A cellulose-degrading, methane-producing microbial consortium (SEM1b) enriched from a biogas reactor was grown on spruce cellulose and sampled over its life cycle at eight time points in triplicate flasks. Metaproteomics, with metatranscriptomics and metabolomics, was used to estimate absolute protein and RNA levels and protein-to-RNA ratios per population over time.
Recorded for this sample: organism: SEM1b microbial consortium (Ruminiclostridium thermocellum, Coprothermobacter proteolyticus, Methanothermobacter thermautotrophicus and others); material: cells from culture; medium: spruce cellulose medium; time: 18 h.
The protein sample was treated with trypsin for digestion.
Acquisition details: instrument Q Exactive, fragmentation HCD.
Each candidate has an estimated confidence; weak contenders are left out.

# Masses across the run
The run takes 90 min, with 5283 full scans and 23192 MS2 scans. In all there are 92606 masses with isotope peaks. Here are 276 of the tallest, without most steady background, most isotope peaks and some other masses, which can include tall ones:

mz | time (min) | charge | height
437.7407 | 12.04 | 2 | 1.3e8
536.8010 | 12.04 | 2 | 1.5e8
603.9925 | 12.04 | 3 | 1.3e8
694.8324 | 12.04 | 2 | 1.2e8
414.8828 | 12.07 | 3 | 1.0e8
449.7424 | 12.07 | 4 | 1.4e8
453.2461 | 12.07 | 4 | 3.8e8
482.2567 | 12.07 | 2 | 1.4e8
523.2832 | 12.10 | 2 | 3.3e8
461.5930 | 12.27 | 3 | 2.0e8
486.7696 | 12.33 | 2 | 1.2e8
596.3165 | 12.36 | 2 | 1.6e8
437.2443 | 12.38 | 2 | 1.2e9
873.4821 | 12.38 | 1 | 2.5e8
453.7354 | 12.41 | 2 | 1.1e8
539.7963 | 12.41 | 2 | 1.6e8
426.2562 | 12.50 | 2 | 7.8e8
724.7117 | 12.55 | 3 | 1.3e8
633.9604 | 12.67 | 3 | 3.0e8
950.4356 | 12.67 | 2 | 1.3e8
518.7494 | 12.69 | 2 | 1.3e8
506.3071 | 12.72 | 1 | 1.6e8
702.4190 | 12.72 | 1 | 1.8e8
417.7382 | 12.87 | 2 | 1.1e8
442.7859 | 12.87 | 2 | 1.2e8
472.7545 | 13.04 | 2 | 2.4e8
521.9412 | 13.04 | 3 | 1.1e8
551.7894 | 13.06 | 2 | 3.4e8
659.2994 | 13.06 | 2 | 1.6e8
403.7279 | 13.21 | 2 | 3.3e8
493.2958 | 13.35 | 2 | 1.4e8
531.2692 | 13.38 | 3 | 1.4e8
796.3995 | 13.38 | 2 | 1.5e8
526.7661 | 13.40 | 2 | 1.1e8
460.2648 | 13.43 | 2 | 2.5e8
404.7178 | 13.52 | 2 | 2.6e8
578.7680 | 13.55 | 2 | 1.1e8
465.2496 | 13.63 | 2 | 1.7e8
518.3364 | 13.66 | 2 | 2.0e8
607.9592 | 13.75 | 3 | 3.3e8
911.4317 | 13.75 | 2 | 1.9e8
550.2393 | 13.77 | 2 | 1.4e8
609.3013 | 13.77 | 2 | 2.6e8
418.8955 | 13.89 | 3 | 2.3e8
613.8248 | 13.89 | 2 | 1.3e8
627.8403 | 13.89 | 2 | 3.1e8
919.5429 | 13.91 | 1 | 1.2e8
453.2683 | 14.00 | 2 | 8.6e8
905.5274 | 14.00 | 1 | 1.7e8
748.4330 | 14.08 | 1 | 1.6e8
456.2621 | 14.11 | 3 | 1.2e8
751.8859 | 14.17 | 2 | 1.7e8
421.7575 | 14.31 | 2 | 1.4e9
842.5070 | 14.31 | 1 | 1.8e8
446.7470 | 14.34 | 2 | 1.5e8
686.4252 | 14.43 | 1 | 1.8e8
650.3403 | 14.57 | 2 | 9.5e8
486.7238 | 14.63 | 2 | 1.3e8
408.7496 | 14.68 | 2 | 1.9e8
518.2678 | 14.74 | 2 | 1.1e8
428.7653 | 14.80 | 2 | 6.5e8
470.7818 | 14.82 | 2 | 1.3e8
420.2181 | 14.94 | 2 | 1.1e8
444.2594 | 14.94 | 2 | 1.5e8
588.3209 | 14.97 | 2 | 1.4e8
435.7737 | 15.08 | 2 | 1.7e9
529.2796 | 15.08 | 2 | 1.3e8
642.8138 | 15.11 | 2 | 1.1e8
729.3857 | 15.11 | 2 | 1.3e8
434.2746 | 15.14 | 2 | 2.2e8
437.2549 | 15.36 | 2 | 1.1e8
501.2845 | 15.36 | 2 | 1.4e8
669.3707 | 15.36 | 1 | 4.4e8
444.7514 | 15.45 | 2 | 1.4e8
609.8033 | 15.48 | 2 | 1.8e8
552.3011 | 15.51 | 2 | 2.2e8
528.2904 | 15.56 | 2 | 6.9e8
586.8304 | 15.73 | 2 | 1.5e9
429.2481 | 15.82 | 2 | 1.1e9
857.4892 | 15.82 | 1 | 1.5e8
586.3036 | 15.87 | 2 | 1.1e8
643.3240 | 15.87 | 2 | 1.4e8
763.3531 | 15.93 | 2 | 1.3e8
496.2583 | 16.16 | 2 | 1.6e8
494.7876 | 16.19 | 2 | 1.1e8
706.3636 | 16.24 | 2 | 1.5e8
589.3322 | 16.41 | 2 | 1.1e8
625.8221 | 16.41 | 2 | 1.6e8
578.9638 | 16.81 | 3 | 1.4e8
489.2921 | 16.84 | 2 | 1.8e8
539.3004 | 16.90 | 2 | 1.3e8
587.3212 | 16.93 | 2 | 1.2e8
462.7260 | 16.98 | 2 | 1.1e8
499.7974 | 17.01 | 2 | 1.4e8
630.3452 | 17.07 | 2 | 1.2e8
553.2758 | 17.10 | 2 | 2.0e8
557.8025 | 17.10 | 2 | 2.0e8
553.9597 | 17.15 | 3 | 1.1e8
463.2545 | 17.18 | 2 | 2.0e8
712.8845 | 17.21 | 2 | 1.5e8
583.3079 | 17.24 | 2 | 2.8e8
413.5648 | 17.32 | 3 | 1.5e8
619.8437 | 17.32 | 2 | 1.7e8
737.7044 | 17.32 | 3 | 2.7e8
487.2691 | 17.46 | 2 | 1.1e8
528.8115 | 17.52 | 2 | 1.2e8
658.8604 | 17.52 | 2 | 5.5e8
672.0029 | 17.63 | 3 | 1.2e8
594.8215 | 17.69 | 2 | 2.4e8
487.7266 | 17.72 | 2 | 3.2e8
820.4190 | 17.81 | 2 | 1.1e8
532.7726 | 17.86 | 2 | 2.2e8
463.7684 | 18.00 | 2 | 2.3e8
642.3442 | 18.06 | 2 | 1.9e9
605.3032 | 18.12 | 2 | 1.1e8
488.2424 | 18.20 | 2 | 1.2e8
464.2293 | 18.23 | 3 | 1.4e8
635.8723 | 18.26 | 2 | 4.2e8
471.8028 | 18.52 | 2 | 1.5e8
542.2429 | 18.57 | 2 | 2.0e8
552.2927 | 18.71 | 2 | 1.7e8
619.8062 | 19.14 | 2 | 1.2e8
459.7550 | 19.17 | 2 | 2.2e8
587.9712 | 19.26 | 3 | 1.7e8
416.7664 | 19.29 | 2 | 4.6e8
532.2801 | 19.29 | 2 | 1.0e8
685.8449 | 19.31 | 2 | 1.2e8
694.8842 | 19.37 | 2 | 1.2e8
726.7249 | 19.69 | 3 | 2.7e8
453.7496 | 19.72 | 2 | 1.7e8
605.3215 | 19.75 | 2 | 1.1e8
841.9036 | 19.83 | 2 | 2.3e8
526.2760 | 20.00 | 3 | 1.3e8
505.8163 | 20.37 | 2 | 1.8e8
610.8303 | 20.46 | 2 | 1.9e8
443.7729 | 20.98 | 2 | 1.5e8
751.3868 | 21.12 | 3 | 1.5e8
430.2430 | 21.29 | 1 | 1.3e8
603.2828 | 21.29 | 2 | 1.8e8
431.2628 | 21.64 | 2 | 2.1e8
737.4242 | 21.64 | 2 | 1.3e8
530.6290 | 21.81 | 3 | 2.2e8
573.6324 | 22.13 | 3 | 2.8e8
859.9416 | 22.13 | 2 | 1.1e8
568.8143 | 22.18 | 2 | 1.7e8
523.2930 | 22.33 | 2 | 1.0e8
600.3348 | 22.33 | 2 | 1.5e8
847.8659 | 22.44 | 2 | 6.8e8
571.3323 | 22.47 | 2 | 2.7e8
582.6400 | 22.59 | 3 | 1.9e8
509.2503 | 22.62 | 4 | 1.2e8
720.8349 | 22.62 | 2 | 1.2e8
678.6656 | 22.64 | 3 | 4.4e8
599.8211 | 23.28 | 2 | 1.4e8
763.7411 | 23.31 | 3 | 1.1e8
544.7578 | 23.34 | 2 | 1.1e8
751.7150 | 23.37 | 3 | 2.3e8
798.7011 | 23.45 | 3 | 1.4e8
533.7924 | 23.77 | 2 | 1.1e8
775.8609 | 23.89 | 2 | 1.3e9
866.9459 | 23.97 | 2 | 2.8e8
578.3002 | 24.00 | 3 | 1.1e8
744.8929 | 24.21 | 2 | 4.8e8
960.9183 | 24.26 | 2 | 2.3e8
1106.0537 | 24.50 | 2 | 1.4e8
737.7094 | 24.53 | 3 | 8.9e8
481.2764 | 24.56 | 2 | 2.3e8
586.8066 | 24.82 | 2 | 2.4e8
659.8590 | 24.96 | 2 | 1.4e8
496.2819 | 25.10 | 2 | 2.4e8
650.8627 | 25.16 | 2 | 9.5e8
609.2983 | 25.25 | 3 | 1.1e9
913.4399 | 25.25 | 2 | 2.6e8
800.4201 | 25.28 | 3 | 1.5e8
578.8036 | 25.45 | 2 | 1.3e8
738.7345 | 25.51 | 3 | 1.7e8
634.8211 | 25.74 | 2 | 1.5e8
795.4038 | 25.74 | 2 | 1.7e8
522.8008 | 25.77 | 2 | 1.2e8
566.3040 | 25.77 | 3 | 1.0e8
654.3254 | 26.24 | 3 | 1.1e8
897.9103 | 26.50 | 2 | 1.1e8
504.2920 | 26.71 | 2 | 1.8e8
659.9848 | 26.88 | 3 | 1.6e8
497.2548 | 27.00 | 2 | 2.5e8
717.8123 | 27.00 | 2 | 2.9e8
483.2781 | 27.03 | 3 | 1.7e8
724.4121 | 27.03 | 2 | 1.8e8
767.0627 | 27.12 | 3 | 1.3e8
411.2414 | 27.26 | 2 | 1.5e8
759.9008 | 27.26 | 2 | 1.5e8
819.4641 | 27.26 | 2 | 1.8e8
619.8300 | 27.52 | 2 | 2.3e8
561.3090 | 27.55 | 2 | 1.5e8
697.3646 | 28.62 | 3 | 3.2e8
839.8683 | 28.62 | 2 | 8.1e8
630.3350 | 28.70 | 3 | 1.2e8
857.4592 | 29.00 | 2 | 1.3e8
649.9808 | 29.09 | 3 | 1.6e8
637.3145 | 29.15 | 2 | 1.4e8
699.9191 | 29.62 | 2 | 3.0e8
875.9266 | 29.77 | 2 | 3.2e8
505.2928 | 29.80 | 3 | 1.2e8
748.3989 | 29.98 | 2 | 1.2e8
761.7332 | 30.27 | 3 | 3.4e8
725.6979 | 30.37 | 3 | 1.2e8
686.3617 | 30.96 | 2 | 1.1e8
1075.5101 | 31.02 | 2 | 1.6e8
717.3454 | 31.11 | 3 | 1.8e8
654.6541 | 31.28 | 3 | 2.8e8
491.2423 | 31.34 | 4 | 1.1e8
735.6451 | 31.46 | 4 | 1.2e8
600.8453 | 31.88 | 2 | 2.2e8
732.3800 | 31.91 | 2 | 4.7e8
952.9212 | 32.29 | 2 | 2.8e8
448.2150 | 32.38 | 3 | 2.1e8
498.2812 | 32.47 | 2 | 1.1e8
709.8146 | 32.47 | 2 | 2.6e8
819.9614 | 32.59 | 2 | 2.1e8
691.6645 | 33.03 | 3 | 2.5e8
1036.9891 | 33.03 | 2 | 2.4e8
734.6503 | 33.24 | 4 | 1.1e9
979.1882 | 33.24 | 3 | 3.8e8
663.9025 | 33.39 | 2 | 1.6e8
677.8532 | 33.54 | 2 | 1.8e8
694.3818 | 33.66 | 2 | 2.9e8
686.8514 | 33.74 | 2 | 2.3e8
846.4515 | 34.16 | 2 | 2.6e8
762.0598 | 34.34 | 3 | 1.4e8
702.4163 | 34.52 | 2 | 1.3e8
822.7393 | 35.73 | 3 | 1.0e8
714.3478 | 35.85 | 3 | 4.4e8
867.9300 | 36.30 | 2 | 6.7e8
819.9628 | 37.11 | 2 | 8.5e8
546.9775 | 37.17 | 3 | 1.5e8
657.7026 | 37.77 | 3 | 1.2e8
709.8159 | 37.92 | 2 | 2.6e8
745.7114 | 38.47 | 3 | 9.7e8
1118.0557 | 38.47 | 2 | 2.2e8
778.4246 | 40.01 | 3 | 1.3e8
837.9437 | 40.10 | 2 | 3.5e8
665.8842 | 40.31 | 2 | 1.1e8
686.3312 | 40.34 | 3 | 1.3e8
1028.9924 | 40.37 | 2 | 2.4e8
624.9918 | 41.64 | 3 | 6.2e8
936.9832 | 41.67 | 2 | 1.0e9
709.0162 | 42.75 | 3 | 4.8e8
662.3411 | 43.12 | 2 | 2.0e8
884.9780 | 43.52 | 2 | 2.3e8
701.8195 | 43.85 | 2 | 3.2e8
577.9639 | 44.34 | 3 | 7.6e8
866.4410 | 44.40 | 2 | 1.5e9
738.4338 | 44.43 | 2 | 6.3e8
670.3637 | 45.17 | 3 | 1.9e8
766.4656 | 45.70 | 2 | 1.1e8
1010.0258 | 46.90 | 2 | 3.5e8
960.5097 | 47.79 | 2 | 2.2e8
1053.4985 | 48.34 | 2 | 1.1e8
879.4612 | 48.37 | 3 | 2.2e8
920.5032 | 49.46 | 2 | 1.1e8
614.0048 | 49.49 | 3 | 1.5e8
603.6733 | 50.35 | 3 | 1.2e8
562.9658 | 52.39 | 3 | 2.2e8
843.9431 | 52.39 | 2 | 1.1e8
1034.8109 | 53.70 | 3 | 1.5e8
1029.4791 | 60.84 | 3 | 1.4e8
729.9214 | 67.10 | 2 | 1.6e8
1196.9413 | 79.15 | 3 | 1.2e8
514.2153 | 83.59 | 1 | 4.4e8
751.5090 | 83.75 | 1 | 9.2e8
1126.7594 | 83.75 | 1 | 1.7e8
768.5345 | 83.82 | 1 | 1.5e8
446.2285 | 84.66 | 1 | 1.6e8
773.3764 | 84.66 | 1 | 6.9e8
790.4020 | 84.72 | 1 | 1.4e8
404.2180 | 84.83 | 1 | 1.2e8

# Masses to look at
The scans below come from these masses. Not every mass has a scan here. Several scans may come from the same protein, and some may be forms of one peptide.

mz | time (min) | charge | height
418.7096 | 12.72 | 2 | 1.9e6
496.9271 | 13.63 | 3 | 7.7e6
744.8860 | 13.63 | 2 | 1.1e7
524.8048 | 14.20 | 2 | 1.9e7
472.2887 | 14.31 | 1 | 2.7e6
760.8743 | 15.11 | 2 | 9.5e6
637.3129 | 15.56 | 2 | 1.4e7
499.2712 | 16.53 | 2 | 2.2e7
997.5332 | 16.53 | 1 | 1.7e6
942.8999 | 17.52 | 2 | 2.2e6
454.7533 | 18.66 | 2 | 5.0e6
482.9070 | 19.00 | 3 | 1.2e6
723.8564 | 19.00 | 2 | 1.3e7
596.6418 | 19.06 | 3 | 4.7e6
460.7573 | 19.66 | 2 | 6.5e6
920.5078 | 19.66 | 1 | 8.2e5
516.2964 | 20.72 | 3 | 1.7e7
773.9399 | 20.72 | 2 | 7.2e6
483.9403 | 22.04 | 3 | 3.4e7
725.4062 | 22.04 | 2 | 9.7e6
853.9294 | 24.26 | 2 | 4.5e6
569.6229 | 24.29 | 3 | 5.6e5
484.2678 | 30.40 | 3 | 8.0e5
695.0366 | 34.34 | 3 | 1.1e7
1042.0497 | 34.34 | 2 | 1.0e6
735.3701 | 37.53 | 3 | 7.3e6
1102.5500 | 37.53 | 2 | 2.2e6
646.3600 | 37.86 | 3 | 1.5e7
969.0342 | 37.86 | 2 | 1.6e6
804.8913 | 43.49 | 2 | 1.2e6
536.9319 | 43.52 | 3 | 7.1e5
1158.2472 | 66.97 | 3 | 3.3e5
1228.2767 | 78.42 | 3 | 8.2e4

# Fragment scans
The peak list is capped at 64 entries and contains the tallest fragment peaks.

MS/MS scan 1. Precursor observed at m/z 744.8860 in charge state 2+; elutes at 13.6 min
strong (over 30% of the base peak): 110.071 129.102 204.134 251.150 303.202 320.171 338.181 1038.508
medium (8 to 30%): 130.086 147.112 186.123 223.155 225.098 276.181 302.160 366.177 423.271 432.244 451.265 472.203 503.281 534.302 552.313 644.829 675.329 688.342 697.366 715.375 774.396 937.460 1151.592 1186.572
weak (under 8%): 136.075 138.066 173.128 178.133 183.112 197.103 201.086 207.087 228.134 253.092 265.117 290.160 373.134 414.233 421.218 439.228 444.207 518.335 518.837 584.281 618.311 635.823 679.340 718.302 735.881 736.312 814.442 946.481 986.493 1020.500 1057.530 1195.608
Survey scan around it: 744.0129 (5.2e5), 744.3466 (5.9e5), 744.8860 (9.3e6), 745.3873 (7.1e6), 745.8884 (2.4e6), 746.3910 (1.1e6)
Match: ISHLTYVGDAEVGK, high, 99%
Protein: Bifunctional protein GlmU (glmU, A3DIP9, Acetivibrio thermocellus)
Identified fragments:
147.11	y1
204.13	y2
303.20	y3
432.24	y4
503.28	y5
618.31	y6
675.33	y7
774.40	y8
937.46	y9
1038.51	y10
1151.59	y11
644.83	y12²⁺
688.34	y13²⁺
338.18	b3
451.27	b4
552.31	b5
715.38	b6
814.44	b7
986.49	b9
1057.53	b10
1186.57	b11
129.10	y1-H2O
130.09	y1-NH3
186.12	y2-H2O
414.23	y4-H2O
1020.50	y10-H2O
635.82	y12-H2O²⁺
679.34	y13-H2O²⁺
183.11	b2-H2O
320.17	b3-H2O
534.30	b5-H2O
697.37	b6-H2O
173.13	a2
423.27	a4
735.88	parent-H2O²⁺
197.10	int SH-CO
201.09	int AE
207.09	int SH-H2O
223.16	int HL-CO
225.10	int SH
251.15	int HL
265.12	int TY
373.13	int GDAE
439.23	int SHLT
110.07	immonium H
136.08	immonium Y

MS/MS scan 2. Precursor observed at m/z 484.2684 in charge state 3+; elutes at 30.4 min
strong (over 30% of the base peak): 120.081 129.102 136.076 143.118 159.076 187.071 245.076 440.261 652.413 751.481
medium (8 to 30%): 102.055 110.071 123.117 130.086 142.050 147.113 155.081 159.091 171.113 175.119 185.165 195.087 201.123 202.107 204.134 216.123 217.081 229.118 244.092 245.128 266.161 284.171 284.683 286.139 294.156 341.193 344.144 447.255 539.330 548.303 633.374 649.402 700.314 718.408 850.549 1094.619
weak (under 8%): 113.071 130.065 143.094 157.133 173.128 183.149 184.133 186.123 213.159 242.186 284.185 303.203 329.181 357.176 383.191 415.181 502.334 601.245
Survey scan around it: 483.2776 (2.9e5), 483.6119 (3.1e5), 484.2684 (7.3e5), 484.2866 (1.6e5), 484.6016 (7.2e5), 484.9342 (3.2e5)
Match: N[Deamidated]AGIDEVVLVVGHK, high, 98%
Protein: Bifunctional protein GlmU (glmU, A3DIP9, Acetivibrio thermocellus)
Identified fragments:
147.11	y1
284.17	y2
341.19	y3
440.26	y4
539.33	y5
652.41	y6
751.48	y7
850.55	y8
1094.62	y10
187.07	b2
244.09	b3
357.18	b4
601.25	b6
700.31	b7
129.10	y1-H2O
130.09	y1-NH3
266.16	y2-H2O
159.08	a2
329.18	a4
286.14	int GID
294.16	int VGH
344.14	int DEV
415.18	int GIDE
102.06	immonium E
110.07	immonium H

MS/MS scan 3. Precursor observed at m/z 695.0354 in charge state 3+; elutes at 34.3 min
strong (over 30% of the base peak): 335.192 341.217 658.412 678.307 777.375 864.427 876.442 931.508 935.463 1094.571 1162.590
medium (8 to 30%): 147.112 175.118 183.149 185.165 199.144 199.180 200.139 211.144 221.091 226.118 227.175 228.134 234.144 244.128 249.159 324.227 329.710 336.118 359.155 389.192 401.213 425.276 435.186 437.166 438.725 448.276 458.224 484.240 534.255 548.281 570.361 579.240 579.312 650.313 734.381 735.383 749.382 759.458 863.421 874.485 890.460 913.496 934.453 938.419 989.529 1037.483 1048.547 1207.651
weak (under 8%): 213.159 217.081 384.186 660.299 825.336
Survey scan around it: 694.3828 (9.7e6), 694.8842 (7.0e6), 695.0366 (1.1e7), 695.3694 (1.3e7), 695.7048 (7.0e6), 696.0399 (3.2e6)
Match: DKDGYVVVLYGDTPLITSK, high, 99%
Protein: Bifunctional protein GlmU (glmU, A3DIP9, Acetivibrio thermocellus)
Identified fragments:
147.11	y1
234.14	y2
335.19	y3
448.28	y4
658.41	y6
329.71	y6²⁺
759.46	y7
874.49	y8
931.51	y9
1094.57	y10
1207.65	y11
244.13	b2
359.16	b3
579.24	b5
678.31	b6
777.38	b7
389.19	b7²⁺
876.44	b8
438.73	b8²⁺
989.53	b9
913.50	y9-H2O
226.12	b2-H2O
660.30	b6-H2O
650.31	a6
749.38	a7
183.15	int PL-CO
185.17	int VL-CO
199.14	int VV
199.18	int LI-CO
211.14	int PL
213.16	int VL
217.08	int DT
221.09	int GY
227.18	int LI
324.23	int PLI
336.12	int DGY
425.28	int TPLI
435.19	int DGYV
437.17	int YGDT

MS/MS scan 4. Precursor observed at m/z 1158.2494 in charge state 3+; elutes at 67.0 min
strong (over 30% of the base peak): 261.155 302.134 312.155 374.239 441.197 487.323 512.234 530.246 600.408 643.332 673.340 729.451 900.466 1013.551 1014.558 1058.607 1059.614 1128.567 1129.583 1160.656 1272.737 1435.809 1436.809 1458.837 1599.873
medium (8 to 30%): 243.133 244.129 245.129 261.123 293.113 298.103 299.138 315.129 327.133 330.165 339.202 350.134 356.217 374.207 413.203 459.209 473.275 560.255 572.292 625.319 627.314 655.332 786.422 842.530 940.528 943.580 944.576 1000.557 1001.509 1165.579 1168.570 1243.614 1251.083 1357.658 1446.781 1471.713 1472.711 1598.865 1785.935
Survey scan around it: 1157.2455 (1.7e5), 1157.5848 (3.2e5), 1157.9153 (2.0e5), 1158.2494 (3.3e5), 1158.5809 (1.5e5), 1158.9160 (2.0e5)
Match: DLTEALKELDN[Deamidated]NNSQGEYYLTDTIEILINK as its M+2 isotope, low, 45%; or DLTEALKELDNNNSQGEYYLTDTIEILINK as its M+3 isotope, very low, 30%; or DLTEALKELDNN[Deamidated]NSQGEYYLTDTIEILINK as its M+2 isotope, very low, 10%
A deamidated peptide is hard to tell from a heavier isotope of the unmodified one.
Protein: Bifunctional protein GlmU (glmU, A3DIP9, Acetivibrio thermocellus)
Identified fragments (first sequence):
261.16	y2
374.24	y3
487.32	y4
600.41	y5
729.45	y6
842.53	y7
943.58	y8
1058.61	y9
1272.74	y11
1435.81	y12
1598.87	y13
330.17	b3
459.21	b4
530.25	b5
643.33	b6
900.47	b8
1013.55	b9
1128.57	b10
1243.61	b11
1357.66	b12
244.13	y2-NH3
312.16	b3-H2O
441.20	b4-H2O
512.23	b5-H2O
625.32	b6-H2O
243.13	int EL
293.11	int EY
299.14	int YY-CO
302.13	int TEA
315.13	int QGE
327.13	int YY
350.13	int GEY
356.22	int IEI
944.58	y8 13C
1014.56	b9 13C
1059.61	y9 13C
1436.81	y12 13C
1599.87	y13 13C

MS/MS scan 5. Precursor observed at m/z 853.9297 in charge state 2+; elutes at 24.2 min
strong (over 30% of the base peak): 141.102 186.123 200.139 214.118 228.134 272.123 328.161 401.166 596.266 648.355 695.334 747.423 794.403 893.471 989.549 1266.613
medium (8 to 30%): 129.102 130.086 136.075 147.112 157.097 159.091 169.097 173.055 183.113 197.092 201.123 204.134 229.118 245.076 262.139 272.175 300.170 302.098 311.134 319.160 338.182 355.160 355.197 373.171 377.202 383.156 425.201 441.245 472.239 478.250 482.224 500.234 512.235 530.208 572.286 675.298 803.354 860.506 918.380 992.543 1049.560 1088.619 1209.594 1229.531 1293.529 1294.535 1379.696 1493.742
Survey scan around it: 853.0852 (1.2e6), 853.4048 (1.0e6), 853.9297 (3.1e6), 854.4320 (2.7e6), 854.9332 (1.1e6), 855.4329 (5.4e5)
Match: NVNLGC[Carbamidomethyl]GVVVVNYDGK, high, 99%
Protein: Bifunctional protein GlmU (glmU, A3DIP9, Acetivibrio thermocellus)
Identified fragments:
147.11	y1
204.13	y2
319.16	y3
482.22	y4
596.27	y5
695.33	y6
794.40	y7
893.47	y8
992.54	y9
1049.56	y10
1209.59	y11
1266.61	y12
1379.70	y13
1493.74	y14
214.12	b2
328.16	b3
441.25	b4
129.10	y1-H2O
130.09	y1-NH3
197.09	b2-NH3
311.13	b3-NH3
186.12	a2
300.17	a3
157.10	int GV
173.06	int DG
200.14	int NL-CO
228.13	int NL
136.08	immonium Y

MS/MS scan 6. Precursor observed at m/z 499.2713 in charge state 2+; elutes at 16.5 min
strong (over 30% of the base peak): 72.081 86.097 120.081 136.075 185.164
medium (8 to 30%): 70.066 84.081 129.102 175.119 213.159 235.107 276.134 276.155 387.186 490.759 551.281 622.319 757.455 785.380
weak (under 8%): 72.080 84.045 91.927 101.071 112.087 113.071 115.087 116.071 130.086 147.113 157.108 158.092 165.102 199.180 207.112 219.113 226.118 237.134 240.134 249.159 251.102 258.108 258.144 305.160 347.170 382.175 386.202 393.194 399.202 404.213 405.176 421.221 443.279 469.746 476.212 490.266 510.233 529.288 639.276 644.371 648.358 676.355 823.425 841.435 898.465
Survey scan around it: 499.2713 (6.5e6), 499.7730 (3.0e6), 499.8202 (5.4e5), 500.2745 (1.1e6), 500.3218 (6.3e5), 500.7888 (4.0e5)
Match: VLYAFQEK, high, 99%
Protein: Bifunctional protein GlmU (glmU, A3DIP9, Acetivibrio thermocellus)
Identified fragments:
147.11	y1
276.16	y2
404.21	y3
551.28	y4
622.32	y5
785.38	y6
393.19	y6²⁺
898.47	y7
213.16	b2
129.10	y1-H2O
130.09	y1-NH3
258.14	y2-H2O
386.20	y3-H2O
387.19	y3-NH3
185.16	a2
490.27	parent-H2O²⁺
490.76	parent-NH3²⁺
207.11	int YA-CO
219.11	int AF
235.11	int YA
258.11	int QE
276.13	int FQ
347.17	int AFQ
382.18	int YAF
405.18	int FQE
476.21	int AFQE
510.23	int YAFQ
72.08	immonium V
84.05	immonium E-H2O
84.08	immonium K-NH3
86.10	immonium L/I
101.07	immonium Q
120.08	immonium F
136.08	immonium Y

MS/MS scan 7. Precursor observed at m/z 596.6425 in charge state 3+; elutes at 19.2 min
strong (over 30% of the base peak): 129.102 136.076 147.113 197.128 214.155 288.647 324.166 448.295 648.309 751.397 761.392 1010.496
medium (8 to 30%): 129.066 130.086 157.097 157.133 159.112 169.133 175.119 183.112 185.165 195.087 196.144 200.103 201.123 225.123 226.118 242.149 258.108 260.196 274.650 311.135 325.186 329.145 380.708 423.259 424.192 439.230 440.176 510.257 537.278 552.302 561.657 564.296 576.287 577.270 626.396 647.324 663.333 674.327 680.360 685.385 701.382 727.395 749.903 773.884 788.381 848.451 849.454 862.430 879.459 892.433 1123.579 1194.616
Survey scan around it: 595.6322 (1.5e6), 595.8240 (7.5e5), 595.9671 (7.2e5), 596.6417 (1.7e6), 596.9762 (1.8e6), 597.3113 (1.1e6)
Match: QLGTGHALMQAQEYLK, high, 99%
Protein: Bifunctional protein GlmU (glmU, A3DIP9, Acetivibrio thermocellus)
Identified fragments:
147.11	y1
260.20	y2
423.26	y3
552.30	y4
680.36	y5
751.40	y6
879.46	y7
1010.50	y8
1123.58	y9
1194.62	y10
773.88	y14²⁺
242.15	b2
129.10	y1-H2O
130.09	y1-NH3
663.33	y5-NH3
862.43	y7-NH3
225.12	b2-NH3
439.23	b5-H2O
576.29	b6-H2O
577.27	b6-NH3
288.65	b6-H2O²⁺
647.32	b7-H2O
648.31	b7-NH3
324.17	b7-H2O²⁺
761.39	b8-NH3
380.71	b8-H2O²⁺
892.43	b9-NH3
510.26	b10-H2O²⁺
674.33	b13-H2O²⁺
214.16	a2
195.09	int GH
200.10	int QA
258.11	int QE
311.14	int AQE-H2O
329.15	int AQE
136.08	immonium Y

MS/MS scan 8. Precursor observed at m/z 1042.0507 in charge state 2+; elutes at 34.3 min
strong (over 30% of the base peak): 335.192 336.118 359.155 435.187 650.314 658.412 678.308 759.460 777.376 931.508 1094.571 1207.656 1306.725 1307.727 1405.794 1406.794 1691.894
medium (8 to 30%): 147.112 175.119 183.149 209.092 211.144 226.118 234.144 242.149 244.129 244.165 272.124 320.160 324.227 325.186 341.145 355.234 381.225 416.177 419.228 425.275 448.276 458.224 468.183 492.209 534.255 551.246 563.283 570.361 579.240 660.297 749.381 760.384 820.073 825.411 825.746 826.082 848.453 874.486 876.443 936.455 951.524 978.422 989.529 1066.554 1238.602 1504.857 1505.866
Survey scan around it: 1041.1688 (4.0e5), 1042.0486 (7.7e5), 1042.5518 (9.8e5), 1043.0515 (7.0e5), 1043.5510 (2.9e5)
The same neutral mass as scan 3, at another charge and at about the same time. Shared peaks include that scan's y3, y4, y6, y7, y8, y9, y10 and y11.
Match: DKDGYVVVLYGDTPLITSK, high, 99%
Protein: Bifunctional protein GlmU (glmU, A3DIP9, Acetivibrio thermocellus)
Identified fragments:
147.11	y1
234.14	y2
335.19	y3
448.28	y4
658.41	y6
759.46	y7
874.49	y8
931.51	y9
1094.57	y10
1207.66	y11
1306.73	y12
1405.79	y13
1504.86	y14
244.13	b2
359.16	b3
416.18	b4
579.24	b5
678.31	b6
777.38	b7
876.44	b8
989.53	b9
226.12	b2-H2O
341.15	b3-H2O
660.30	b6-H2O
551.25	a5
650.31	a6
749.38	a7
848.45	a8
183.15	int PL-CO
211.14	int PL
320.16	int GYV
324.23	int PLI
336.12	int DGY
419.23	int GYVV
425.28	int TPLI
435.19	int DGYV
1307.73	y12 13C
1406.79	y13 13C
1505.87	y14 13C

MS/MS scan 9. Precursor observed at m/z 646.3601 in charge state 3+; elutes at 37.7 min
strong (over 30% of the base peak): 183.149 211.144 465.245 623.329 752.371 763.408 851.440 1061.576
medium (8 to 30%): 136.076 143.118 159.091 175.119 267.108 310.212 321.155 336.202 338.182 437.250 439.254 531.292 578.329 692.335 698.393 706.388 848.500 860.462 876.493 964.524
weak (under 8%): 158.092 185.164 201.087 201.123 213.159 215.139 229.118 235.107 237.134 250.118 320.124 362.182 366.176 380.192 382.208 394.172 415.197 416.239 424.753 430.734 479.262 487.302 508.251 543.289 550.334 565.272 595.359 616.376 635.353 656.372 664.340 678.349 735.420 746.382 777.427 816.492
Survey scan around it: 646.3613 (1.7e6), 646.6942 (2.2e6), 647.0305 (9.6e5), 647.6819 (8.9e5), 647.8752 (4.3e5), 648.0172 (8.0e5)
Match: VVHEIQGIPLVEWVYR, high, 99%
Protein: Bifunctional protein GlmU (glmU, A3DIP9, Acetivibrio thermocellus)
Identified fragments:
175.12	y1
338.18	y2
437.25	y3
623.33	y4
752.37	y5
851.44	y6
964.52	y7
1061.58	y8
531.29	y8²⁺
336.20	b3
465.25	b4
578.33	b5
706.39	b6
763.41	b7
382.21	b7²⁺
876.49	b8
158.09	y1-NH3
321.16	y2-NH3
746.38	b7-NH3
550.33	a5
848.50	a8
183.15	int IP-CO
185.16	int LV-CO
201.12	int VE-CO
211.14	int IP
213.16	int LV
229.12	int VE
237.13	int VH
267.11	int HE
310.21	int PLV
362.18	int HEI-H2O
366.18	int VHE
380.19	int HEI
415.20	int VEW
439.25	int PLVE
479.26	int VHEI
508.25	int HEIQ
136.08	immonium Y
159.09	immonium W

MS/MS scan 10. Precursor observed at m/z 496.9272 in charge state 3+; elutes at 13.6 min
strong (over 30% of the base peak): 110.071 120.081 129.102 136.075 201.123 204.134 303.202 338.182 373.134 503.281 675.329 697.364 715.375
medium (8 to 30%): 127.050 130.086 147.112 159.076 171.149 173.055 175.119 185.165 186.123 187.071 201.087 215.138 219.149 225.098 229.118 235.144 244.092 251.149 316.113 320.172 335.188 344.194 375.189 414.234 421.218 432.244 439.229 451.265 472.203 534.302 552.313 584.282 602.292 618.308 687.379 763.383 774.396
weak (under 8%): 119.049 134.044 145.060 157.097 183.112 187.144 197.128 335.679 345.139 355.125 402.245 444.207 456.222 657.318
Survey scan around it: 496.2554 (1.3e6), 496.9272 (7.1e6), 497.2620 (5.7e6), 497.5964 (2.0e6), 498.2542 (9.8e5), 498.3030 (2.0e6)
The same neutral mass as scan 1, in a different charge state and at about the same time. Recurring here: that scan's y1, y2, y3, y4, y5, y6, y7 and y8.
Match: ISHLTYVGDAEVGK, high, 99%
Protein: Bifunctional protein GlmU (glmU, A3DIP9, Acetivibrio thermocellus)
Identified fragments:
147.11	y1
204.13	y2
303.20	y3
432.24	y4
503.28	y5
618.31	y6
675.33	y7
774.40	y8
201.12	b2
338.18	b3
451.27	b4
552.31	b5
715.38	b6
129.10	y1-H2O
130.09	y1-NH3
186.12	y2-H2O
414.23	y4-H2O
657.32	y7-H2O
183.11	b2-H2O
320.17	b3-H2O
534.30	b5-H2O
697.36	b6-H2O
687.38	a6
145.06	int GD-CO
157.10	int VG
159.08	int DA-CO
173.06	int GD
187.07	int DA
187.14	int LT-CO
197.13	int LT-H2O
201.09	int AE
215.14	int LT
225.10	int SH
229.12	int EV
244.09	int GDA
251.15	int HL
316.11	int DAE
373.13	int GDAE
439.23	int SHLT
110.07	immonium H
136.08	immonium Y

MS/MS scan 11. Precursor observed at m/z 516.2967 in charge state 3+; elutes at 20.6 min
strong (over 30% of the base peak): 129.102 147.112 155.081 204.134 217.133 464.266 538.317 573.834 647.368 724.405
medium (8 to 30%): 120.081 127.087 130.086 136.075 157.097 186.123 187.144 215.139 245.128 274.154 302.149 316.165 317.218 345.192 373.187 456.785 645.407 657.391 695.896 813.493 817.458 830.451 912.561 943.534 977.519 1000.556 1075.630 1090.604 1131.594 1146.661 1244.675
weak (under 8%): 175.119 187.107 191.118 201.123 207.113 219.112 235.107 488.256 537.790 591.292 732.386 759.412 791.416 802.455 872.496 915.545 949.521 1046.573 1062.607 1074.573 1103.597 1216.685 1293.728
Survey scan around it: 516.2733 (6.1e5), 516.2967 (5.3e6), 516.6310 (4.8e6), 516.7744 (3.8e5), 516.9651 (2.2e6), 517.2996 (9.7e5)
Match: VGPFAYVRPGSVIGK, high, 99%
Protein: Bifunctional protein GlmU (glmU, A3DIP9, Acetivibrio thermocellus)
Identified fragments:
147.11	y1
204.13	y2
317.22	y3
657.39	y7
813.49	y8
912.56	y9
456.79	y9²⁺
1075.63	y10
538.32	y10²⁺
1146.66	y11
573.83	y11²⁺
1293.73	y12
647.37	y12²⁺
695.90	y13²⁺
464.27	y13³⁺
724.41	y14²⁺
157.10	b2
1131.59	b11
130.09	y1-NH3
186.12	y2-H2O
187.11	y2-NH3
129.10	a2
1103.60	a11
127.09	int GP-CO
155.08	int GP
191.12	int FA-CO
207.11	int AY-CO
217.13	int PF-CO
219.11	int FA
235.11	int AY
245.13	int PF
302.15	int GPF
316.17	int PFA
373.19	int GPFA
120.08	immonium F
136.08	immonium Y

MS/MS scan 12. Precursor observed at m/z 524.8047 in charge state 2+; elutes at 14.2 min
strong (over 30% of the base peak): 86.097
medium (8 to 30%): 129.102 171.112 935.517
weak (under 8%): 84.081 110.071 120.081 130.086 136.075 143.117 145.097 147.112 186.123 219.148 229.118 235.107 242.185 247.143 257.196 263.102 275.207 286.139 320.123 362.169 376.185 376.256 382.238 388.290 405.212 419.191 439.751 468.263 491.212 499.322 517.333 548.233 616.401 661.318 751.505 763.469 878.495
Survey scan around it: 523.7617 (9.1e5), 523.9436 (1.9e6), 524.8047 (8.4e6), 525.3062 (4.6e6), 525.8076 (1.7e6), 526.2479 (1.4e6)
Match: IGDFVEIKK, high, 99%
Protein: Bifunctional protein GlmU (glmU, A3DIP9, Acetivibrio thermocellus)
Identified fragments:
147.11	y1
275.21	y2
388.29	y3
517.33	y4
616.40	y5
763.47	y6
382.24	y6²⁺
878.50	y7
439.75	y7²⁺
935.52	y8
468.26	y8²⁺
171.11	b2
286.14	b3
661.32	b6
129.10	y1-H2O
130.09	y1-NH3
257.20	y2-H2O
499.32	y4-H2O
143.12	a2
219.15	int FV-CO
229.12	int VE
235.11	int DF-CO
242.19	int IK
247.14	int FV
263.10	int DF
320.12	int GDF
362.17	int DFV
376.19	int FVE
419.19	int GDFV
491.21	int DFVE
84.08	immonium K-NH3
86.10	immonium L/I
120.08	immonium F

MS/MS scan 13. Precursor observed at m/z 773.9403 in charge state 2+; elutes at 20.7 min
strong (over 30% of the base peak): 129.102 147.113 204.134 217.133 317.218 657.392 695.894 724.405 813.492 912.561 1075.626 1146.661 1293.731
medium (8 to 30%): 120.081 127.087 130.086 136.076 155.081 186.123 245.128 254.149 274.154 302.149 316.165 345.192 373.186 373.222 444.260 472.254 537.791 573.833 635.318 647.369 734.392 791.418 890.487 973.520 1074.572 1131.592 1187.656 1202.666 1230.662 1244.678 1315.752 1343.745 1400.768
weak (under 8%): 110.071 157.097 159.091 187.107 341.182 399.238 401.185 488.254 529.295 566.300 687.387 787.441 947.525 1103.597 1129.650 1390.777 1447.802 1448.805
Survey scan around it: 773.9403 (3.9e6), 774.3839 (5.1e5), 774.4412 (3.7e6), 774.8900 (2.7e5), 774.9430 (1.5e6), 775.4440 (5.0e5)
Same neutral mass as scan 11, at another charge and at about the same time. The peaks in common include that scan's y9, y10, y11, y11²⁺, y12, y12²⁺, y13²⁺ and y14²⁺.
Match: VGPFAYVRPGSVIGK, high, 98%
Protein: Bifunctional protein GlmU (glmU, A3DIP9, Acetivibrio thermocellus)
Identified fragments:
147.11	y1
204.13	y2
317.22	y3
657.39	y7
813.49	y8
912.56	y9
1075.63	y10
1146.66	y11
573.83	y11²⁺
1293.73	y12
647.37	y12²⁺
1390.78	y13
695.89	y13²⁺
1447.80	y14
724.41	y14²⁺
157.10	b2
254.15	b3
472.25	b5
635.32	b6
734.39	b7
890.49	b8
1131.59	b11
566.30	b11²⁺
1230.66	b12
1343.75	b13
1400.77	b14
130.09	y1-NH3
186.12	y2-H2O
187.11	y2-NH3
687.39	y13-NH3²⁺
129.10	a2
444.26	a5
1103.60	a11
1202.67	a12
1315.75	a13
127.09	int GP-CO
155.08	int GP
217.13	int PF-CO
245.13	int PF
302.15	int GPF
316.17	int PFA
341.18	int PGSV
373.19	int GPFA
120.08	immonium F
136.08	immonium Y
1448.81	y14 13C

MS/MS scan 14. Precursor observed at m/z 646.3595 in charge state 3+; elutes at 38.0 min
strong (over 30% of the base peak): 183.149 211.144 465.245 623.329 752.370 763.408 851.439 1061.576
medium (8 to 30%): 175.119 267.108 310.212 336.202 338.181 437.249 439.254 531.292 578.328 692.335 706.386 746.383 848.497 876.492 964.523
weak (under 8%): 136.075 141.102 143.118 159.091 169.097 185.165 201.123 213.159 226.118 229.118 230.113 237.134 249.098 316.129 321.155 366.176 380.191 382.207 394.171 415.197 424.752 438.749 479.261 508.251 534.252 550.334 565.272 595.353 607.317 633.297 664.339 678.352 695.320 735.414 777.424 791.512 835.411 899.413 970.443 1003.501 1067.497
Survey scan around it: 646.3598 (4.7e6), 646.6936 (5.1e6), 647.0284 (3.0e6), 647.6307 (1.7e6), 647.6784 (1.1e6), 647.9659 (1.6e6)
The same precursor as scan 9 and at about the same time. Recurring here: that scan's y2, y3, y4, y5, y6, y7, y8 and y8²⁺.
Match: VVHEIQGIPLVEWVYR, high, 99%
Protein: Bifunctional protein GlmU (glmU, A3DIP9, Acetivibrio thermocellus)
Identified fragments:
175.12	y1
338.18	y2
437.25	y3
623.33	y4
752.37	y5
851.44	y6
964.52	y7
1061.58	y8
531.29	y8²⁺
336.20	b3
465.25	b4
578.33	b5
706.39	b6
763.41	b7
382.21	b7²⁺
876.49	b8
438.75	b8²⁺
321.16	y2-NH3
746.38	b7-NH3
550.33	a5
735.41	a7
848.50	a8
183.15	int IP-CO
185.17	int LV-CO
201.12	int VE-CO
211.14	int IP
213.16	int LV
229.12	int VE
237.13	int VH
249.10	int HE-H2O
267.11	int HE
310.21	int PLV
316.13	int EW
366.18	int VHE
380.19	int HEI
415.20	int VEW
439.25	int PLVE
479.26	int VHEI
508.25	int HEIQ
136.08	immonium Y
159.09	immonium W

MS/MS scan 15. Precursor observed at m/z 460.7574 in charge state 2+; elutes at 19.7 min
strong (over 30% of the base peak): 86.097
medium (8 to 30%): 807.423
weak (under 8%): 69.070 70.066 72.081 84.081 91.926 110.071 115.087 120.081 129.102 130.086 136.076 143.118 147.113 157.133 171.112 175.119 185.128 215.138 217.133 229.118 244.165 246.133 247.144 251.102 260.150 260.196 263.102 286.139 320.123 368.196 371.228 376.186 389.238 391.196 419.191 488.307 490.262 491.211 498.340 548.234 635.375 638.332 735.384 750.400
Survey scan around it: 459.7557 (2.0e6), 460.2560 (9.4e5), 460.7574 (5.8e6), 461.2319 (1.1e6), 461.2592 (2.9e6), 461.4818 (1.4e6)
Compared with scan 12, this peptide measures about 128.09 Da lighter. Shared peaks include scan 12's b2, b3 and y1. Moved by the same mass: scan 12's y3 to 260.20 (y2 here), y4 to 389.24 (y3 here), y5 to 488.31 (y4 here), y6 to 635.38 (y5 here), y7 to 750.40 (y6 here).
Match: IGDFVEIK, high, 99%
Protein: Bifunctional protein GlmU (glmU, A3DIP9, Acetivibrio thermocellus)
Identified fragments:
147.11	y1
260.20	y2
389.24	y3
488.31	y4
635.38	y5
750.40	y6
807.42	y7
171.11	b2
286.14	b3
129.10	y1-H2O
130.09	y1-NH3
371.23	y3-H2O
143.12	a2
229.12	int VE
247.14	int FV
263.10	int DF
320.12	int GDF
376.19	int FVE
419.19	int GDFV
491.21	int DFVE
72.08	immonium V
84.08	immonium K-NH3
86.10	immonium L/I
120.08	immonium F

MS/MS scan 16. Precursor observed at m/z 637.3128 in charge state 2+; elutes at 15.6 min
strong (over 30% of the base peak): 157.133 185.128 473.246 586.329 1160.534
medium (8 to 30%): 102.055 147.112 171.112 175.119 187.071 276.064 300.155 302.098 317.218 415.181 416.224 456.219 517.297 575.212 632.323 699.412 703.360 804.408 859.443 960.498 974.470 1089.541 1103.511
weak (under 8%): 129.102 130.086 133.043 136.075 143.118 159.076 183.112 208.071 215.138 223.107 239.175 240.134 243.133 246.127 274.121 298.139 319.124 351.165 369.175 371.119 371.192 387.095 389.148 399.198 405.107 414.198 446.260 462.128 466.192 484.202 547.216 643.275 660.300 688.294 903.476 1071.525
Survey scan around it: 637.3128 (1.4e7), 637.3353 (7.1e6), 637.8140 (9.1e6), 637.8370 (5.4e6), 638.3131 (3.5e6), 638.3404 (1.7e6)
Match: IGEDC[Carbamidomethyl]IIGPGSR, high, 99%
Protein: Bifunctional protein GlmU (glmU, A3DIP9, Acetivibrio thermocellus)
Identified fragments:
175.12	y1
416.22	y4
473.25	y5
586.33	y6
699.41	y7
859.44	y8
974.47	y9
1103.51	y10
1160.53	y11
171.11	b2
300.16	b3
415.18	b4
575.21	b5
688.29	b6
399.20	y4-NH3
456.22	y5-NH3
143.12	a2
547.22	a5
660.30	a6
159.08	int GE-CO
187.07	int GE
246.13	int C[Carbamidomethyl]I-CO
274.12	int C[Carbamidomethyl]I
276.06	int DC[Carbamidomethyl]
302.10	int GED
387.10	int EDC[Carbamidomethyl]-H2O
389.15	int DC[Carbamidomethyl]I
405.11	int EDC[Carbamidomethyl]
462.13	int GEDC[Carbamidomethyl]
102.06	immonium E
133.04	immonium C(cam)

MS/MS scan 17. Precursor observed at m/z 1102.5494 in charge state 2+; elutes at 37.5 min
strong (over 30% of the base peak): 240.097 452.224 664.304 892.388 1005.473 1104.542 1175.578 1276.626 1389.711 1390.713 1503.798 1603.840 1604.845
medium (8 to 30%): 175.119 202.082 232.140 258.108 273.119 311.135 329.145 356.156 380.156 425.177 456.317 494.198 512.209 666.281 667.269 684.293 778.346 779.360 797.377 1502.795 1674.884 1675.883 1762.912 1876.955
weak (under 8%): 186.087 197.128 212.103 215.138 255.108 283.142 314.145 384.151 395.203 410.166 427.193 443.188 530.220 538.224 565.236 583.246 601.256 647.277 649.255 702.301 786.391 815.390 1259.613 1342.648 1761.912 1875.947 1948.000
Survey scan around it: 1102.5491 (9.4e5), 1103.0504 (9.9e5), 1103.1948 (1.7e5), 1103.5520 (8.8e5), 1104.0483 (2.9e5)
Match: EQANSATIITAVLNNPDGYGR, high, 99%
Protein: Bifunctional protein GlmU (glmU, A3DIP9, Acetivibrio thermocellus)
Identified fragments:
175.12	y1
232.14	y2
395.20	y3
452.22	y4
664.30	y6
778.35	y7
892.39	y8
1005.47	y9
1104.54	y10
1175.58	y11
1276.63	y12
1389.71	y13
1502.80	y14
1603.84	y15
1674.88	y16
1761.91	y17
1875.95	y18
258.11	b2
329.15	b3
443.19	b4
530.22	b5
601.26	b6
702.30	b7
815.39	b8
647.28	y6-NH3
240.10	b2-H2O
311.14	b3-H2O
425.18	b4-H2O
512.21	b5-H2O
583.25	b6-H2O
684.29	b7-H2O
797.38	b8-H2O
186.09	int AN
197.13	int TI-H2O
202.08	int NS
212.10	int NP
215.14	int TI
255.11	int ANS-H2O
273.12	int ANS
314.15	int QAN
384.15	int NPDG
1390.71	y13 13C
1503.80	y14 13C
1604.85	y15 13C
1675.88	y16 13C
1762.91	y17 13C
1876.96	y18 13C

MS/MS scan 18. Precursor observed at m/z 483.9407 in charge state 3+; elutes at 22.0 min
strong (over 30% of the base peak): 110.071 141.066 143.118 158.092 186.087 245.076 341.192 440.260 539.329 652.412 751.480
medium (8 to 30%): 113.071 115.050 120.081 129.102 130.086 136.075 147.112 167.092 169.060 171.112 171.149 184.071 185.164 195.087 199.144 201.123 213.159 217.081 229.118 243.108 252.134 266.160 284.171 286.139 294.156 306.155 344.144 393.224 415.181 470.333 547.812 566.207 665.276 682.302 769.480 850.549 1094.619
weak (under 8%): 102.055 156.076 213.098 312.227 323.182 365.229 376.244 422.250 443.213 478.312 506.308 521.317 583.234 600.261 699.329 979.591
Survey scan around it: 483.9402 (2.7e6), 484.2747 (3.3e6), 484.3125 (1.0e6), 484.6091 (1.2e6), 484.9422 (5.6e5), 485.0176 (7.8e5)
Compared with scan 2, the neutral mass is about 0.98 Da lighter. Shared peaks include scan 2's y2, y3, y4, y5, y6, y7, y8 and y10. Shifted by that mass: that scan's b2 to 186.09, b3 to 243.11, b6 to 600.26, b7 to 699.33.
Match: NAGIDEVVLVVGHK, high, 99%
Protein: Bifunctional protein GlmU (glmU, A3DIP9, Acetivibrio thermocellus)
Identified fragments:
147.11	y1
284.17	y2
341.19	y3
440.26	y4
539.33	y5
652.41	y6
751.48	y7
376.24	y7²⁺
850.55	y8
979.59	y9
1094.62	y10
547.81	y10²⁺
186.09	b2
243.11	b3
600.26	b6
699.33	b7
129.10	y1-H2O
130.09	y1-NH3
266.16	y2-H2O
323.18	y3-H2O
422.25	y4-H2O
169.06	b2-NH3
583.23	b6-NH3
682.30	b7-NH3
158.09	a2
143.12	int GI-CO
167.09	int GH-CO
171.11	int GI
171.15	int VV-CO
185.16	int VL-CO
195.09	int GH
199.14	int VV
201.12	int ID-CO
213.16	int VL
217.08	int DE-CO
229.12	int ID
245.08	int DE
286.14	int GID
294.16	int VGH
312.23	int VVL
344.14	int DEV
393.22	int VVGH
415.18	int GIDE
443.21	int DEVV
102.06	immonium E
110.07	immonium H

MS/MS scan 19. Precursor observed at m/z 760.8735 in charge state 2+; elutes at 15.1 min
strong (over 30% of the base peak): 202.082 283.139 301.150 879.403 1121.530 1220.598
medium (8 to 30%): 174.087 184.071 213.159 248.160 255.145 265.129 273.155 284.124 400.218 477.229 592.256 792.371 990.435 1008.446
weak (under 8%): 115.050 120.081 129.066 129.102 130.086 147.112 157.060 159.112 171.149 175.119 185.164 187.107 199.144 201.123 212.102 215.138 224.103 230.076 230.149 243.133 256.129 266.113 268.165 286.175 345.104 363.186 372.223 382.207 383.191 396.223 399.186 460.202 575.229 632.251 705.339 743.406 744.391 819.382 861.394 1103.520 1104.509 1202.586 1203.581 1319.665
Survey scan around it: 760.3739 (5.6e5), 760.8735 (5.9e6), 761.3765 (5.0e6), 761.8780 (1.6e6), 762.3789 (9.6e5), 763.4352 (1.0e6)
Match: NSVVLESSIDNDTK, high, 99%
Protein: Bifunctional protein GlmU (glmU, A3DIP9, Acetivibrio thermocellus)
Identified fragments:
147.11	y1
248.16	y2
363.19	y3
477.23	y4
592.26	y5
705.34	y6
792.37	y7
879.40	y8
1008.45	y9
1121.53	y10
1220.60	y11
1319.67	y12
202.08	b2
301.15	b3
400.22	b4
129.10	y1-H2O
130.09	y1-NH3
230.15	y2-H2O
460.20	y4-NH3
575.23	y5-NH3
861.39	y8-H2O
990.44	y9-H2O
1103.52	y10-H2O
1104.51	y10-NH3
1202.59	y11-H2O
1203.58	y11-NH3
184.07	b2-H2O
283.14	b3-H2O
284.12	b3-NH3
382.21	b4-H2O
383.19	b4-NH3
174.09	a2
273.16	a3
372.22	a4
159.11	int SV-CO
171.15	int VV-CO
185.16	int VL-CO
187.11	int SV
199.14	int VV
201.12	int SI
213.16	int VL
215.14	int LE-CO
230.08	int DN
243.13	int LE
268.17	int SVV-H2O
286.18	int SVV
345.10	int DND

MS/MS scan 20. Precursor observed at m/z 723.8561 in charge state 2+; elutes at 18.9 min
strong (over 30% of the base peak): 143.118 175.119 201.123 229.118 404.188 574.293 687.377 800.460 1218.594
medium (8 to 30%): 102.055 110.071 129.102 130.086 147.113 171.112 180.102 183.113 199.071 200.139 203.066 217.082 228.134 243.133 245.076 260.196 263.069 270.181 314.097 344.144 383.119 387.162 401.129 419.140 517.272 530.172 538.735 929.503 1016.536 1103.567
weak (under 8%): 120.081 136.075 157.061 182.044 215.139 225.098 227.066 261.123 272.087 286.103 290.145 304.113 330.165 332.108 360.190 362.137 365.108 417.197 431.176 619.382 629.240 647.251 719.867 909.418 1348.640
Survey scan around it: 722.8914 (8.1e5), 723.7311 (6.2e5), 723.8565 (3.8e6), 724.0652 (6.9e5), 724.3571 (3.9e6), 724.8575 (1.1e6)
Match: VEDSSEILGINDR, high, 99%
Protein: Bifunctional protein GlmU (glmU, A3DIP9, Acetivibrio thermocellus)
Identified fragments:
175.12	y1
290.15	y2
404.19	y3
517.27	y4
574.29	y5
687.38	y6
800.46	y7
929.50	y8
1016.54	y9
1103.57	y10
1218.59	y11
229.12	b2
344.14	b3
431.18	b4
647.25	b6
387.16	y3-NH3
629.24	b6-H2O
201.12	a2
143.12	int LG-CO
171.11	int LG
199.07	int SE-H2O
200.14	int IN-CO
203.07	int DS
215.14	int EI-CO
217.08	int SE
227.07	int ED-H2O
228.13	int IN
243.13	int EI
245.08	int ED
286.10	int SSE-H2O
304.11	int SSE
314.10	int EDS-H2O
330.17	int SEI
332.11	int EDS
417.20	int SSEI
419.14	int EDSS
102.06	immonium E

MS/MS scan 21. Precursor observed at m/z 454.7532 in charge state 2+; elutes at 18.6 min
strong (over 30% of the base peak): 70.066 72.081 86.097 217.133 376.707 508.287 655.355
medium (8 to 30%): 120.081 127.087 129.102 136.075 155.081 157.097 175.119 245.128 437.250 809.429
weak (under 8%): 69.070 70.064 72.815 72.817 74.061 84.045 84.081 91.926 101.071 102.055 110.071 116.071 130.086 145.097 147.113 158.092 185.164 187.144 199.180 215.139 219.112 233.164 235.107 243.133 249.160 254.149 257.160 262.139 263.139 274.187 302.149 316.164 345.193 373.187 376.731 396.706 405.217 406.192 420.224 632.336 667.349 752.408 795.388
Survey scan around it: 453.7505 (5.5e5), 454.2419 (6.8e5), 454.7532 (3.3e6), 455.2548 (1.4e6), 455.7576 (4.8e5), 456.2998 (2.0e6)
Against scan 13, the neutral mass is about 638.37 Da lighter. The peaks in common include that scan's b2 and b3. Moved by the same mass: scan 13's y8 to 175.12 (y1 here), y9 to 274.19 (y2 here), y10 to 437.25 (y3 here), y11 to 508.29 (y4 here), y12 to 655.36 (y5 here).
Match: VGPFAYVR, high, 99%
Protein: Bifunctional protein GlmU (glmU, A3DIP9, Acetivibrio thermocellus)
Identified fragments:
175.12	y1
274.19	y2
437.25	y3
508.29	y4
655.36	y5
752.41	y6
376.71	y6²⁺
809.43	y7
405.22	y7²⁺
157.10	b2
254.15	b3
158.09	y1-NH3
257.16	y2-NH3
420.22	y3-NH3
396.71	y7-NH3²⁺
129.10	a2
127.09	int GP-CO
155.08	int GP
217.13	int PF-CO
219.11	int FA
235.11	int AY
245.13	int PF
263.14	int YV
302.15	int GPF
316.16	int PFA
373.19	int GPFA
70.07	immonium P
72.08	immonium V
120.08	immonium F
136.08	immonium Y

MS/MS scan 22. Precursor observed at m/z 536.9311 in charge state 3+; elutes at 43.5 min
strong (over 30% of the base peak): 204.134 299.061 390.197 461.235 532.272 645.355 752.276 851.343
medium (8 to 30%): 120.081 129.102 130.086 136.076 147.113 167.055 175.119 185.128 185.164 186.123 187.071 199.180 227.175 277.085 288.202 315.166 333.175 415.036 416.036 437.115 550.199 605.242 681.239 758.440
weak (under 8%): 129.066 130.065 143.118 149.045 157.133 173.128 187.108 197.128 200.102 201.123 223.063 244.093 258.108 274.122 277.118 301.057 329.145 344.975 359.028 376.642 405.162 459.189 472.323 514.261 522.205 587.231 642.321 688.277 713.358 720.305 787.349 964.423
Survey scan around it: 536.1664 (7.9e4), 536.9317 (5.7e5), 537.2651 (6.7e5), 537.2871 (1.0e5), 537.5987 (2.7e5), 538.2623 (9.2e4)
Match: M[Oxidation]EC[Carbamidomethyl]LMAVILAAGEGK, high, 99%
Protein: Bifunctional protein GlmU (glmU, A3DIP9, Acetivibrio thermocellus)
Identified fragments:
147.11	y1
204.13	y2
333.18	y3
390.20	y4
461.24	y5
532.27	y6
645.36	y7
758.44	y8
277.09	b2
437.12	b3
550.20	b4
681.24	b5
752.28	b6
851.34	b7
964.42	b8
129.10	y1-H2O
130.09	y1-NH3
186.12	y2-H2O
187.11	y2-NH3
315.17	y3-H2O
514.26	y6-H2O
688.28	b6-CH4SO
787.35	b7-CH4SO
522.21	a4
129.07	int AG
157.13	int LA-CO
185.13	int LA
187.07	int GE
199.18	int IL-CO
200.10	int AAG
227.18	int IL
244.09	int GEG
258.11	int AGE
274.12	int C[Carbamidomethyl]L
329.15	int AAGE
405.16	int C[Carbamidomethyl]LM

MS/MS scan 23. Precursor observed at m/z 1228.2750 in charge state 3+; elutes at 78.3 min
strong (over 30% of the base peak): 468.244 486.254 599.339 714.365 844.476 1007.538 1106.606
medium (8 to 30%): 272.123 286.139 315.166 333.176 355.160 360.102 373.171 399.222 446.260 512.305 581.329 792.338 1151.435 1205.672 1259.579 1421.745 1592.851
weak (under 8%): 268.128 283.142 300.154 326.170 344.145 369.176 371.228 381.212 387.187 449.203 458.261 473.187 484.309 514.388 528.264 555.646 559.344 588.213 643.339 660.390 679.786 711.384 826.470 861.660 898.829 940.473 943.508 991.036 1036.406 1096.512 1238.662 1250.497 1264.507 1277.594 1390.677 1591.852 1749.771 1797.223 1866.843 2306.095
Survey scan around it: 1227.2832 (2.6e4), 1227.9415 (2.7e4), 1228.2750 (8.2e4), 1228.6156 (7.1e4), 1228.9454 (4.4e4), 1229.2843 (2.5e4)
Match: N[Deamidated]GVTIIDPDSTYIDEDVEIGIDTVVYPSTIIEGK as its M+1 isotope, fairly high, 90%
Protein: Bifunctional protein GlmU (glmU, A3DIP9, Acetivibrio thermocellus)
Identified fragments:
333.18	y3
446.26	y4
559.34	y5
660.39	y6
844.48	y8
1007.54	y9
1106.61	y10
1205.67	y11
1421.75	y13
711.38	y13²⁺
1591.85	y15
272.12	b3
373.17	b4
486.25	b5
599.34	b6
714.37	b7
1277.59	b12
1390.68	b13
1749.77	b16
315.17	y3-H2O
826.47	y8-H2O
355.16	b4-H2O
468.24	b5-H2O
581.33	b6-H2O
1096.51	b11-H2O
1259.58	b12-H2O
458.26	a5
286.14	int GID
300.15	int EIG
326.17	int IDP
344.15	int EDV
360.10	int DED
371.23	int GVTI
387.19	int GIDT
399.22	int VEIG
449.20	int YPST
473.19	int IDED
512.31	int PSTII
1592.85	y15 13C

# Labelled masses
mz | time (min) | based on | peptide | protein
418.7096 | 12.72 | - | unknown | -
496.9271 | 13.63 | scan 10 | ISHLTYVGDAEVGK | glmU
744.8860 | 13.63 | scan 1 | ISHLTYVGDAEVGK | glmU
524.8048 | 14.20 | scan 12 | IGDFVEIKK | glmU
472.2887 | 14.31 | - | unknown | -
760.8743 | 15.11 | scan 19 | NSVVLESSIDNDTK | glmU
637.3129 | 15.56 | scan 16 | IGEDC[Carbamidomethyl]IIGPGSR | glmU
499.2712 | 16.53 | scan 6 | VLYAFQEK | glmU
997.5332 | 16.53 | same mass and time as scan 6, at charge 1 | VLYAFQEK | glmU
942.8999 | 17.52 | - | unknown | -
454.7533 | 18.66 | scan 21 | VGPFAYVR | glmU
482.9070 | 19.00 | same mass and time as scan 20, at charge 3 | VEDSSEILGINDR | glmU
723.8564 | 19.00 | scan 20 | VEDSSEILGINDR | glmU
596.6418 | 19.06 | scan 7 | QLGTGHALMQAQEYLK | glmU
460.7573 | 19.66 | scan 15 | IGDFVEIK | glmU
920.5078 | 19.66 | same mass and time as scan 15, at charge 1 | IGDFVEIK | glmU
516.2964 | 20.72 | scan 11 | VGPFAYVRPGSVIGK | glmU
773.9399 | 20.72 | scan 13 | VGPFAYVRPGSVIGK | glmU
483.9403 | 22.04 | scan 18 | NAGIDEVVLVVGHK | glmU
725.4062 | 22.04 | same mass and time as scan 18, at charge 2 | NAGIDEVVLVVGHK | glmU
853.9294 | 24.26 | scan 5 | NVNLGC[Carbamidomethyl]GVVVVNYDGK | glmU
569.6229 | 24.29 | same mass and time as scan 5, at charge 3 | NVNLGC[Carbamidomethyl]GVVVVNYDGK | glmU
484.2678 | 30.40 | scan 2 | N[Deamidated]AGIDEVVLVVGHK | glmU
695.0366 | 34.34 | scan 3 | DKDGYVVVLYGDTPLITSK | glmU
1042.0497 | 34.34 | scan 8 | DKDGYVVVLYGDTPLITSK | glmU
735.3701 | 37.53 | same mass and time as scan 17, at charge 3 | EQANSATIITAVLNNPDGYGR | glmU
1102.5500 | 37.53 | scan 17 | EQANSATIITAVLNNPDGYGR | glmU
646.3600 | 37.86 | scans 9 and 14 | VVHEIQGIPLVEWVYR | glmU
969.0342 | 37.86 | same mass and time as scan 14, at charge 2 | VVHEIQGIPLVEWVYR | glmU
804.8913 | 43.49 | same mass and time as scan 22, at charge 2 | M[Oxidation]EC[Carbamidomethyl]LMAVILAAGEGK | glmU
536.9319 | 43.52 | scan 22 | M[Oxidation]EC[Carbamidomethyl]LMAVILAAGEGK | glmU
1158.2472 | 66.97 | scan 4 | DLTEALKELDN[Deamidated]NNSQGEYYLTDTIEILINK as its M+2 isotope (uncertain) | glmU
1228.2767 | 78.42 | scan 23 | N[Deamidated]GVTIIDPDSTYIDEDVEIGIDTVVYPSTIIEGK as its M+1 isotope | glmU

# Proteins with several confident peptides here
- Scans 1, 2, 3, 4, 5, 6, 7, 8, 9, 10, 11, 12, 13, 14, 15, 16, 17, 18, 19, 20, 21, 22 and 23: 18 peptides of Bifunctional protein GlmU (glmU, A3DIP9, Acetivibrio thermocellus). These scans cover residues 1-15, 24-39, 43-56, 68-110, 121-141, 180-209, 218-230, 251-284, 287-298, 312-340, 344-352 and 361-390 of its 461 residues.